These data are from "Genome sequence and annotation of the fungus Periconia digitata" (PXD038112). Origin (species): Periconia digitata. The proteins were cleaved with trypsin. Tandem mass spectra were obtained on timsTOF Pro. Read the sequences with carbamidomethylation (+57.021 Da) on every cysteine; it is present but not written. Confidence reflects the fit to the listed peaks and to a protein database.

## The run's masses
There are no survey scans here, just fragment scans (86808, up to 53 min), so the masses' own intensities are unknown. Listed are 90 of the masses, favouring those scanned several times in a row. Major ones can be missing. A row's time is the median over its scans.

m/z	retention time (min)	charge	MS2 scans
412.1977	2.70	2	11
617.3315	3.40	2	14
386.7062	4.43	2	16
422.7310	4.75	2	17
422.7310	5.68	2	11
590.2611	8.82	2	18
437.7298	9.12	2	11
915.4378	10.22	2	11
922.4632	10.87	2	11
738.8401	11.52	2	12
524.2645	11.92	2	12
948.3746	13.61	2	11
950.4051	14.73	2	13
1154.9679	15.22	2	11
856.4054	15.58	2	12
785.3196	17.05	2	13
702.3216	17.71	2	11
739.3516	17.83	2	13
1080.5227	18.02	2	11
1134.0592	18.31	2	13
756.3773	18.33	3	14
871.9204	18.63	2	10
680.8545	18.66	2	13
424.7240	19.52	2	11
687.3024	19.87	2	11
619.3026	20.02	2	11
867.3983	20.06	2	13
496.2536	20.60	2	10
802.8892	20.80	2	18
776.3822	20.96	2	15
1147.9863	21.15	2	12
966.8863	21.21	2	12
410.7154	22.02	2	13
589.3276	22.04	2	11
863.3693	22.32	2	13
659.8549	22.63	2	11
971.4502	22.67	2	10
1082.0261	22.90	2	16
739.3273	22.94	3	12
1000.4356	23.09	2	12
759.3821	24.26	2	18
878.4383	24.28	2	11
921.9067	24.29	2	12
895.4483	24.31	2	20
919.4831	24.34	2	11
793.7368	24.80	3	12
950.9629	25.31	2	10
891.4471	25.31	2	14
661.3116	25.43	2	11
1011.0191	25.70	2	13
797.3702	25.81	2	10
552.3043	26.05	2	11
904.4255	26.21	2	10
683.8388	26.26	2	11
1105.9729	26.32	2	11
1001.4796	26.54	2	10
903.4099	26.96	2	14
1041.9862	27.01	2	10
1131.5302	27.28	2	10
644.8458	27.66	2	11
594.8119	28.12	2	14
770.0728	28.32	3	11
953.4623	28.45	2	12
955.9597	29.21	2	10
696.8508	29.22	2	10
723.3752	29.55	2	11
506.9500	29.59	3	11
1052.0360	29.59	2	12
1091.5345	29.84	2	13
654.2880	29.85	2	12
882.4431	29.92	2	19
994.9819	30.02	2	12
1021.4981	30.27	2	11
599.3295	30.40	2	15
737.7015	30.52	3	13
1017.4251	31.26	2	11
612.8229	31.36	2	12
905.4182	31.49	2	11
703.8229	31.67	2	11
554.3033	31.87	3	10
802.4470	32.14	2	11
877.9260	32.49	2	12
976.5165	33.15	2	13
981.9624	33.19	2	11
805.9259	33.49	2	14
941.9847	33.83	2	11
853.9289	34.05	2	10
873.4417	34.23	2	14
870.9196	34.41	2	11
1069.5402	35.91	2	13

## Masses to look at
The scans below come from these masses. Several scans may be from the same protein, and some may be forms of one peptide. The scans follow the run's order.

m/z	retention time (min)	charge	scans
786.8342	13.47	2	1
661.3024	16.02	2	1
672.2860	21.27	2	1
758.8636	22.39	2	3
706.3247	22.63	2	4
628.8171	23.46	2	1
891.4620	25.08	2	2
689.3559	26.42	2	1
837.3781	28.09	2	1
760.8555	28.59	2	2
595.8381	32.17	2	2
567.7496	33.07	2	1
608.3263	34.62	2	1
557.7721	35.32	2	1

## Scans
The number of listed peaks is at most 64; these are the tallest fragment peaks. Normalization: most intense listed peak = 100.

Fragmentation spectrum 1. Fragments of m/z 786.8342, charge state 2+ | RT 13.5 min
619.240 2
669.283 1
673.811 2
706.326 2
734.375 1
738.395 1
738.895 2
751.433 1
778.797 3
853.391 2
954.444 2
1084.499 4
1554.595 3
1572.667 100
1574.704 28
Rank 1: MDDKETFGSQMQR
Estimated probability: 0.90
Assignments:
619.240,b5
706.326,y6
853.391,y7
954.444,y8

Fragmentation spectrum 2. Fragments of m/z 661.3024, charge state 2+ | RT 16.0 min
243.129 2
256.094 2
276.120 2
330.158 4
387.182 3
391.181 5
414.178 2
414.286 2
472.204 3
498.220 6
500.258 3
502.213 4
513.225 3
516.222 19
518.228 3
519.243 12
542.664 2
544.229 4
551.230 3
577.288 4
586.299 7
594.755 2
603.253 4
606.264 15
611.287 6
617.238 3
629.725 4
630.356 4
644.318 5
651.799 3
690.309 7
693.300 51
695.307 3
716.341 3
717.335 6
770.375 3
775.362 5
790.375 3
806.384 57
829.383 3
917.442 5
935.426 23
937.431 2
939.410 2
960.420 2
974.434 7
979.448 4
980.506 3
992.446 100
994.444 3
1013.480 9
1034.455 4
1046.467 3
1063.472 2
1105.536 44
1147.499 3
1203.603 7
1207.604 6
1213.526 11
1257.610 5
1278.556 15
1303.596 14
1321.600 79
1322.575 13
Rank 1: TDIGELSSQDEK
Estimated probability: 0.99
Assignments:
330.158,b3
387.182,b4
391.181,y3
498.220,b5-H2O
502.213,y4-NH3
516.222,b5
519.243,y4
606.264,y5
693.300,y6
716.341,b7
806.384,y7
935.426,y8
974.434,y9-H2O
992.446,y9
1046.467,b10
1105.536,y10
1321.600,precursor

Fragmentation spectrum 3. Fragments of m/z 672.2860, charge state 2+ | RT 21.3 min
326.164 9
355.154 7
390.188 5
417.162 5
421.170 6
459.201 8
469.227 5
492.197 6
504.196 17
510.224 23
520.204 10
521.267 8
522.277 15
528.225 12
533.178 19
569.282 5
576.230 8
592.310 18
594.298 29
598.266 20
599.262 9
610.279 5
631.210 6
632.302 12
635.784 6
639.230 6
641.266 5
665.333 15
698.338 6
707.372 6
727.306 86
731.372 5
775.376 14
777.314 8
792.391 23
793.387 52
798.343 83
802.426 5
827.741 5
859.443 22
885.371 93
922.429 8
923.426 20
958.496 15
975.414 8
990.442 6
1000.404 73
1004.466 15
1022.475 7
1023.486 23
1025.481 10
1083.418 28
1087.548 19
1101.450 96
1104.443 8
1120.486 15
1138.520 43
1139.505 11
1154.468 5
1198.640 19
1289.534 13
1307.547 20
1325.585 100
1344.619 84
Rank 1: ELTDSAEEMYR
Estimated probability: 0.99
Assignments:
355.154,y5-H2O++
417.162,int(SAEE)
459.201,b4
469.227,y3
492.197,y8-NH3++
528.225,b5-H2O
598.266,y4
599.262,b6-H2O
727.306,y5
798.343,y6
885.371,y7
1000.404,y8
1101.450,y9
Likely co-fragmented peptide: GFDTEEAATLCK/2 at m/z 671.30, with b4 421.170, y5 592.310, y7 792.391, y9 1022.475

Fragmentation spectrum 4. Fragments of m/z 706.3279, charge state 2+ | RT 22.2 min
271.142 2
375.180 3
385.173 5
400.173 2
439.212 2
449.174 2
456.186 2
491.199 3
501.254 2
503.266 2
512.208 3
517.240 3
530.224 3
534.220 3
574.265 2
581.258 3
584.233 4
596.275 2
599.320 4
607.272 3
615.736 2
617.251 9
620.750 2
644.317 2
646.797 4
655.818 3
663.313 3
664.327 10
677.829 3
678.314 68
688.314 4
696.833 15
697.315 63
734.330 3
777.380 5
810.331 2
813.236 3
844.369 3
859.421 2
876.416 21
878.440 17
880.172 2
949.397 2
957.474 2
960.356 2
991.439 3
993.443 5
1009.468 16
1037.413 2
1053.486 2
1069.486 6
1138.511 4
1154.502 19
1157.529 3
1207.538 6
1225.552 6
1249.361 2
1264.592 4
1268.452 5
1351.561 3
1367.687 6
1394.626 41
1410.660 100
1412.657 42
Rank 1: unassigned

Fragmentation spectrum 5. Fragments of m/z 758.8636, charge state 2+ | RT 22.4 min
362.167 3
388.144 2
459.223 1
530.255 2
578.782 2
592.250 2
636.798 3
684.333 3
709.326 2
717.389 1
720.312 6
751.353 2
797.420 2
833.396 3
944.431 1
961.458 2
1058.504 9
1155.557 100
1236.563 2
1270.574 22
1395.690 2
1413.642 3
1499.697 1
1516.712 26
Rank 1: VFDPPQIQDSQDK
Estimated probability: 0.99
Assignments:
362.167,b3
459.223,b4
592.250,y5
684.333,b6
709.326,y12++
720.312,y6
797.420,b7
833.396,y7
944.431,y8-NH3
961.458,y8
1058.504,y9
1155.557,y10
1270.574,y11
1516.712,precursor

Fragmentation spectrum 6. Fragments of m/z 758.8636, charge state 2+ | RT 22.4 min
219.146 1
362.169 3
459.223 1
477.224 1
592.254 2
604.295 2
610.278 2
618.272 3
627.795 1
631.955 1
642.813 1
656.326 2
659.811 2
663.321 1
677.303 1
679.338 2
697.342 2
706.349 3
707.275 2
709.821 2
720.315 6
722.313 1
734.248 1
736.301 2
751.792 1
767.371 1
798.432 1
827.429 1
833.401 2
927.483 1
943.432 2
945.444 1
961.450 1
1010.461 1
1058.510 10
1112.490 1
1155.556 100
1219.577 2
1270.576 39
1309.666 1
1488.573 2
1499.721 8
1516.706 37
Same precursor as scan 5 and at about the same time. The peaks in common include scan 5's b4, y5, y6, y7, y8, y9, y10 and y11.
Rank 1: VFDPPQIQDSQDK
Estimated probability: 0.99
Assignments:
219.146,a2
362.169,b3
459.223,b4
477.224,y4
592.254,y5
679.338,int(PPQIQD)
720.315,y6
833.401,y7
943.432,y8-H2O
961.450,y8
1058.510,y9
1155.556,y10
1270.576,y11

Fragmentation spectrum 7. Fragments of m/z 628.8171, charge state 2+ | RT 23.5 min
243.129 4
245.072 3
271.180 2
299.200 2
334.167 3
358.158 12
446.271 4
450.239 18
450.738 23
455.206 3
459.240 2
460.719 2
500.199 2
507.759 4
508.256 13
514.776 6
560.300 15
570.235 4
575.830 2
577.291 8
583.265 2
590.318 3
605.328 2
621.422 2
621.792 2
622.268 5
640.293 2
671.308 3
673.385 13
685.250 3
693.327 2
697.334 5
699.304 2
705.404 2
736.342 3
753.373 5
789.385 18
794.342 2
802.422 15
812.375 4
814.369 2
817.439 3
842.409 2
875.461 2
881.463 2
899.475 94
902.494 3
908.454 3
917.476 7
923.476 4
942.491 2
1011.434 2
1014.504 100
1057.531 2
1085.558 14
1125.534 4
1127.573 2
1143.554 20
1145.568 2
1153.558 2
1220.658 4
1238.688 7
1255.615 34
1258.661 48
Rank 1: LEDPEIDGAGIK
Estimated probability: 0.99
Assignments:
243.129,b2
358.158,b3
450.239,y9++
455.206,b4
507.759,y10++
560.300,y6
583.265,int(PEIDGA)
673.385,y7
697.334,b6
794.342,b7-H2O
802.422,y8
812.375,b7
881.463,y9-H2O
899.475,y9
1014.504,y10
1125.534,y11-H2O
1143.554,y11

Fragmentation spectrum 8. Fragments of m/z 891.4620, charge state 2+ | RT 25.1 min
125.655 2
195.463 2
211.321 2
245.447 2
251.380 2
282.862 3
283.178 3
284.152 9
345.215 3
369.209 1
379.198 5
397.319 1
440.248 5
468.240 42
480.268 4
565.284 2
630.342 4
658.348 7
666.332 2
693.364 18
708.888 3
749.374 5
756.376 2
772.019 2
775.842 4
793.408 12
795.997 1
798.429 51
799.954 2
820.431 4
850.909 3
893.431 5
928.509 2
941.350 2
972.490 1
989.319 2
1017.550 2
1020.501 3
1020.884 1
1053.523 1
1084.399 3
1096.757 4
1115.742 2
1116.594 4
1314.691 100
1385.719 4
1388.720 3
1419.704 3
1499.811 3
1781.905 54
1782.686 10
Rank 1: DAPIAPTTGQTVEGVTPK
Estimated probability: 0.90
Assignments:
345.215,y3
379.198,b4-H2O
440.248,a5
468.240,b5
630.342,y6
693.364,y14++
749.374,b8-H2O
798.429,y16++
1053.523,b11
1116.594,y11
1314.691,y13
1385.719,y14
1419.704,b15-H2O

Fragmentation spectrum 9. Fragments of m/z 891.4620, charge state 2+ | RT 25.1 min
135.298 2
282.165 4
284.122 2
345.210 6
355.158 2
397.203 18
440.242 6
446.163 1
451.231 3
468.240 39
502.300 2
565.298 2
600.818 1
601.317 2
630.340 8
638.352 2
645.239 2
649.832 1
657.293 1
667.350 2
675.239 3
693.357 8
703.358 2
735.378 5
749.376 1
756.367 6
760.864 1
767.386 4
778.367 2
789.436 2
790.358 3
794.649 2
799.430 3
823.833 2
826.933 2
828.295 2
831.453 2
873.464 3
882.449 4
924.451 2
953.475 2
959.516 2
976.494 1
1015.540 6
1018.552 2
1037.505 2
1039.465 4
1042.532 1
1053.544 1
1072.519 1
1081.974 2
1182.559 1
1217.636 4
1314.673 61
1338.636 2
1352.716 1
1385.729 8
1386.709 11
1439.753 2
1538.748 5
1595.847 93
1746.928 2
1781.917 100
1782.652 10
Same precursor as scan 8 and at about the same time. The peaks in common include scan 8's b5, y3, y6, y13, y14 and y14++.
Rank 1: DAPIAPTTGQTVEGVTPK
Estimated probability: 0.99
Assignments:
284.122,b3
345.210,y3
397.203,b4
468.240,b5
565.298,b6
630.340,y6
693.357,y14++
749.376,b8-H2O
767.386,b8
789.436,y16-H2O++
882.449,precursor-H2O++
1015.540,y10
1217.636,y12
1314.673,y13
1338.636,b14
1385.729,y14
1538.748,b16
1595.847,y16
1781.917,precursor

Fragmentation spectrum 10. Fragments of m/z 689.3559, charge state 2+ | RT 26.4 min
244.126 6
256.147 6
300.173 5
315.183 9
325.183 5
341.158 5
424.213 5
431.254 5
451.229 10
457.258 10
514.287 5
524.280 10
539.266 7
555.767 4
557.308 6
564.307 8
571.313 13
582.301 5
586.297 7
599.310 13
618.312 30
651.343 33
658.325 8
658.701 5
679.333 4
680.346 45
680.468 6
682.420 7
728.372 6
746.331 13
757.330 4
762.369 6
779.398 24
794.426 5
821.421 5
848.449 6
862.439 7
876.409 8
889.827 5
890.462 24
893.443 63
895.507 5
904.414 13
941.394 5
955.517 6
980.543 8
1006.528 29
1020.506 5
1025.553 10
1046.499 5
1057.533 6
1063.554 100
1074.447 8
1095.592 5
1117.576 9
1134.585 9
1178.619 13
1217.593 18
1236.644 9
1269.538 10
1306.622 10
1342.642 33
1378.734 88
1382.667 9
Rank 1: AATAGLNQSLFER
Estimated probability: 0.99
Assignments:
244.126,b3
451.229,y3
564.307,y4
571.313,a7
599.310,b7
618.312,y11++
651.343,y5
680.346,precursor-H2O++
762.369,y6-NH3
779.398,y6
876.409,y7-NH3
893.443,y7
1006.528,y8
1057.533,b11-NH3
1063.554,y9
1117.576,y10-NH3
1134.585,y10

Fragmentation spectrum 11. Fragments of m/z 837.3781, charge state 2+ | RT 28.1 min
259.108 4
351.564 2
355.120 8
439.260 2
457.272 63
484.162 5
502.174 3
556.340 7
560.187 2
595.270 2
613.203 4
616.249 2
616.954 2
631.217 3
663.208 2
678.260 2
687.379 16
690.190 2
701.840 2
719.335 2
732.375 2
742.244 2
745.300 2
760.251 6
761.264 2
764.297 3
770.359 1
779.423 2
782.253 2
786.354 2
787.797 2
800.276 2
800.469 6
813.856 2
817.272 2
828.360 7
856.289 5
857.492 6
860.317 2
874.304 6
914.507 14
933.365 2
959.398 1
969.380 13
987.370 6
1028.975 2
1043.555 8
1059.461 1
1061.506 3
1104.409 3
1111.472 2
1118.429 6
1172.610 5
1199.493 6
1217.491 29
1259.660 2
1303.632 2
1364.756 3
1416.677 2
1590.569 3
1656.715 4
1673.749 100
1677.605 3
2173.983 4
Rank 1: EQDEEEGGLMVPGVGK
Estimated probability: 0.99
Assignments:
355.120,b3-H2O
457.272,y5
484.162,b4-H2O
502.174,b4
556.340,y6
613.203,b5-H2O
631.217,b5
687.379,y7
742.244,b6-H2O
760.251,b6
800.469,y8
817.272,b7
856.289,b8-H2O
857.492,y9
874.304,b8
914.507,y10
969.380,b9-H2O
987.370,b9
1043.555,y11
1118.429,b10
1172.610,y12
1199.493,b11-H2O
1217.491,b11
1416.677,y14
1673.749,precursor

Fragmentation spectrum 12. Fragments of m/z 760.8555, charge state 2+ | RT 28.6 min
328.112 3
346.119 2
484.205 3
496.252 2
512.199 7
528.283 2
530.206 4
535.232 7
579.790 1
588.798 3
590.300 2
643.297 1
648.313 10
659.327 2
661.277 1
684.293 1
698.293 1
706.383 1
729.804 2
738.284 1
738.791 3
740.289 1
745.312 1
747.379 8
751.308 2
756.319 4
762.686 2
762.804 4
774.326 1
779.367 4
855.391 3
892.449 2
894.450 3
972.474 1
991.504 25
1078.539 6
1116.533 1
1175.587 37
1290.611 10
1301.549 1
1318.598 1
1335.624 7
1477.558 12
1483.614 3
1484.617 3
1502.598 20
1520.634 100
Rank 1: ETDPSPFVLSDEGK
Estimated probability: 0.99
Assignments:
328.112,b3-H2O
346.119,b3
496.252,y9++
512.199,b5-H2O
530.206,b5
535.232,y5
579.790,y11-NH3++
648.313,y6
747.379,y7
756.319,b7-H2O
774.326,b7
855.391,b8-H2O
894.450,y8
991.504,y9
1078.539,y10
1175.587,y11
1290.611,y12

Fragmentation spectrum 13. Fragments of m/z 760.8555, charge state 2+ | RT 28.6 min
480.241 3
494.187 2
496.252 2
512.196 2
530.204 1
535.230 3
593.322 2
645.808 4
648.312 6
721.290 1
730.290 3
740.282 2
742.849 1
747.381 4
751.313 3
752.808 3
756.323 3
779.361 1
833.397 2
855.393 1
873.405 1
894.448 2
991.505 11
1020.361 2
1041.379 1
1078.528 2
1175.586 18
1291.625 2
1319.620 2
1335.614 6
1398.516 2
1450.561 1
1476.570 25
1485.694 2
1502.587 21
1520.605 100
The same precursor as scan 12 and at about the same time. Recurring here: that scan's y5, y6, y7, y8, y9, y9++, y10 and y11.
Rank 1: ETDPSPFVLSDEGK
Estimated probability: 0.99
Assignments:
496.252,y9++
512.196,b5-H2O
530.204,b5
535.230,y5
645.808,y12++
648.312,y6
747.381,y7
756.323,b7-H2O
855.393,b8-H2O
894.448,y8
991.505,y9
1078.528,y10
1175.586,y11

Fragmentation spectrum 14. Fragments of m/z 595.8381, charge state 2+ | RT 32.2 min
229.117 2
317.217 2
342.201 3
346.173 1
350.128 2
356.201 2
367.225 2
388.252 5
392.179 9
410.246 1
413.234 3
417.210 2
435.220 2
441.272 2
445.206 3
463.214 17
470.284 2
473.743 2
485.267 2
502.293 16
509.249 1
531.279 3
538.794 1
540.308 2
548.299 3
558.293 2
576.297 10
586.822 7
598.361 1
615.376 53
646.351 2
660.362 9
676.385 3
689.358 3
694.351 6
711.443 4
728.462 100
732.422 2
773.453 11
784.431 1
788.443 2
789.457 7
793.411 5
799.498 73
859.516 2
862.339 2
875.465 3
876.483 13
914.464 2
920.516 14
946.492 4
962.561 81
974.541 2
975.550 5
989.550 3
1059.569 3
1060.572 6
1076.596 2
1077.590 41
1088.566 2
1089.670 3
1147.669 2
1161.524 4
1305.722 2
Rank 1: LDYALLNAGLK
Estimated probability: 0.99
Assignments:
229.117,b2
317.217,y3
388.252,y4
392.179,b3
435.220,a4
445.206,b4-H2O
463.214,b4
485.267,y5-NH3
502.293,y5
558.293,b5-H2O
576.297,b5
598.361,y6-NH3
615.376,y6
711.443,y7-NH3
728.462,y7
799.498,y8
914.464,b9-NH3
962.561,y9
1059.569,y10-H2O
1060.572,y10-NH3
1077.590,y10

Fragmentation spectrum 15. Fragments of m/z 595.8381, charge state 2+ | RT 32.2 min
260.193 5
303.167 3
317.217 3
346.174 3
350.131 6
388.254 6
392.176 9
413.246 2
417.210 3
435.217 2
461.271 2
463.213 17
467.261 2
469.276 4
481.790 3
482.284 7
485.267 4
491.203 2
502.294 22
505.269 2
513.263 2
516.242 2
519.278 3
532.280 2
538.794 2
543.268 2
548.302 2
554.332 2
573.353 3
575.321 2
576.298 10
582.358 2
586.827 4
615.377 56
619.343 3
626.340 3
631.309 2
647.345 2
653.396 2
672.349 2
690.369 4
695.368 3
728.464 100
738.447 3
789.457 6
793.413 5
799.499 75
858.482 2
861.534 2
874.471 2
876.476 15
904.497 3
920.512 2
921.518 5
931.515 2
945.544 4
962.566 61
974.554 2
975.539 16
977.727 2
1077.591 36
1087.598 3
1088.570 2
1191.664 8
The same precursor as scan 14 and at about the same time. Shared peaks include scan 14's y3, y4, y5, y6, y7, y8, y9 and y10.
Rank 1: LDYALLNAGLK
Estimated probability: 0.99
Assignments:
260.193,y2
317.217,y3
350.131,int(DYA)
388.254,y4
392.176,b3
461.271,int(YALL)
463.213,b4
481.790,y9++
485.267,y5-NH3
502.294,y5
548.302,a5
576.298,b5
586.827,precursor-H2O++
615.377,y6
728.464,y7
799.499,y8
874.471,b8
945.544,y9-NH3
962.566,y9
1077.591,y10

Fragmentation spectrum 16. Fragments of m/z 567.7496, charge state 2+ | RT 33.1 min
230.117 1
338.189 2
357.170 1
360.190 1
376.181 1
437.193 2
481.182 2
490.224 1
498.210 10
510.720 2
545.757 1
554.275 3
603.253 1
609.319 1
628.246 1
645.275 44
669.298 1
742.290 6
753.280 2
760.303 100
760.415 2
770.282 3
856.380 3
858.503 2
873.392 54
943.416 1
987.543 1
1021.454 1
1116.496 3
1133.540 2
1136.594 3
Rank 1: GGFLDFCYR
Estimated probability: 0.99
Assignments:
338.189,y2
376.181,int(FLD)
437.193,y6++
481.182,y3-NH3
490.224,b5
498.210,y3
628.246,y4-NH3
645.275,y4
742.290,y5-H2O
760.303,y5
856.380,y6-NH3
873.392,y6

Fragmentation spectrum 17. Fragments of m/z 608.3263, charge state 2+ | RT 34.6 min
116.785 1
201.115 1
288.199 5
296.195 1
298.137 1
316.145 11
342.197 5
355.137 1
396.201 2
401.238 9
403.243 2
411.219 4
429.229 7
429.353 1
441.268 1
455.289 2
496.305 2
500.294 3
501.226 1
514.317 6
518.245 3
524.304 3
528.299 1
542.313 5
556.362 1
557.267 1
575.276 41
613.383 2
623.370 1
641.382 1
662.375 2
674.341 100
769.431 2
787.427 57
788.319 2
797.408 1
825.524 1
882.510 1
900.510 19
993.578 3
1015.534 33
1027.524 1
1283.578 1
Rank 1: SLDLLVGDDLR
Estimated probability: 0.99
Assignments:
288.199,y2
298.137,b3-H2O
316.145,b3
342.197,int(LDL)
401.238,a4
411.219,b4-H2O
429.229,b4
441.268,int(DLLV)
501.226,y4-NH3
514.317,a5
518.245,y4
524.304,b5-H2O
542.313,b5
557.267,y5-H2O
575.276,y5
613.383,a6
623.370,b6-H2O
641.382,b6
674.341,y6
787.427,y7
882.510,y8-H2O
900.510,y8
1015.534,y9

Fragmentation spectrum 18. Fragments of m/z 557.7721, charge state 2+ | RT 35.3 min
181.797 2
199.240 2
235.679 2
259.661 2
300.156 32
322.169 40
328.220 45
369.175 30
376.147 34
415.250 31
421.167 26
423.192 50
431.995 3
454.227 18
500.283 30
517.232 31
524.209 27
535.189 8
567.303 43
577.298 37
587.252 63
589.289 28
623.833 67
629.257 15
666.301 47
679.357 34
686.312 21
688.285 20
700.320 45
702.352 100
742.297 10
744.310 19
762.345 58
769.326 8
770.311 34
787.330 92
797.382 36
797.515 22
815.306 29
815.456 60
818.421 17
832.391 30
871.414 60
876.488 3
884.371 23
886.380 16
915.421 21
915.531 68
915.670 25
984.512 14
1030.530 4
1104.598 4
Rank 1: EAPGVDMSPLV
Estimated probability: 0.90
Assignments:
328.220,y3
415.250,y4
454.227,b5
769.326,b8-H2O
787.330,b8
884.371,b9

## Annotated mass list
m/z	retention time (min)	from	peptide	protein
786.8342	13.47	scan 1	MDDKETFGSQMQR	Ketoreductase (KR) domain-containing protein (A0A9W4UFA4)
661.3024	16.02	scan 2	TDIGELSSQDEK	Upf1 domain-containing protein (A0A9W4XHX2)
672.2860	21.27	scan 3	ELTDSAEEMYR	Uncharacterized protein (A0A9W4XP30)
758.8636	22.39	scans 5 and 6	VFDPPQIQDSQDK	RBR-type E3 ubiquitin transferase (A0A9W4UFW8)
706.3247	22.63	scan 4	no label	-
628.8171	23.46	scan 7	LEDPEIDGAGIK	Uncharacterized protein (A0A9W4XP30)
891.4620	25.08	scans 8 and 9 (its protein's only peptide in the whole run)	DAPIAPTTGQTVEGVTPK	Uncharacterized protein (A0A9W4U7Q2) (rests on one peptide)
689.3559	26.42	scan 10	AATAGLNQSLFER	Upf1 domain-containing protein (A0A9W4XHX2)
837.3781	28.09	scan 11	EQDEEEGGLMVPGVGK	Uncharacterized protein (A0A9W4XP30)
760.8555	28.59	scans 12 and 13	ETDPSPFVLSDEGK	Ketoreductase (KR) domain-containing protein (A0A9W4UFA4)
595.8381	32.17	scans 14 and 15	LDYALLNAGLK	Ketoreductase (KR) domain-containing protein (A0A9W4UFA4)
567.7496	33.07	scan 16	GGFLDFCYR	Ketoreductase (KR) domain-containing protein (A0A9W4UFA4)
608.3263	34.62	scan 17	SLDLLVGDDLR	RBR-type E3 ubiquitin transferase (A0A9W4UFW8)
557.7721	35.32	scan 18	EAPGVDMSPLV	Ketoreductase (KR) domain-containing protein (A0A9W4UFA4)

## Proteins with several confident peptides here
- Scans 1, 12, 13, 14, 15, 16 and 18: 5 peptides of Ketoreductase (KR) domain-containing protein (PDIGIT_LOCUS8459, A0A9W4UFA4). These scans cover residues 44-52, 126-136, 207-219, 304-317 and 334-344 of its 344 residues.
- Scans 2 and 10: 2 peptides of Upf1 domain-containing protein (PDIGIT_LOCUS5304, A0A9W4XHX2). These scans cover residues 553-564 and 646-658 of its 1083 residues.
- Scans 3, 7 and 11: 3 peptides of Uncharacterized protein (PDIGIT_LOCUS8684, A0A9W4XP30). These scans cover residues 165-192 and 305-315 of its 593 residues.
- Scans 5, 6 and 17: 2 peptides of RBR-type E3 ubiquitin transferase (PDIGIT_LOCUS8284, A0A9W4UFW8). These scans cover residues 60-72 and 196-206 of its 531 residues.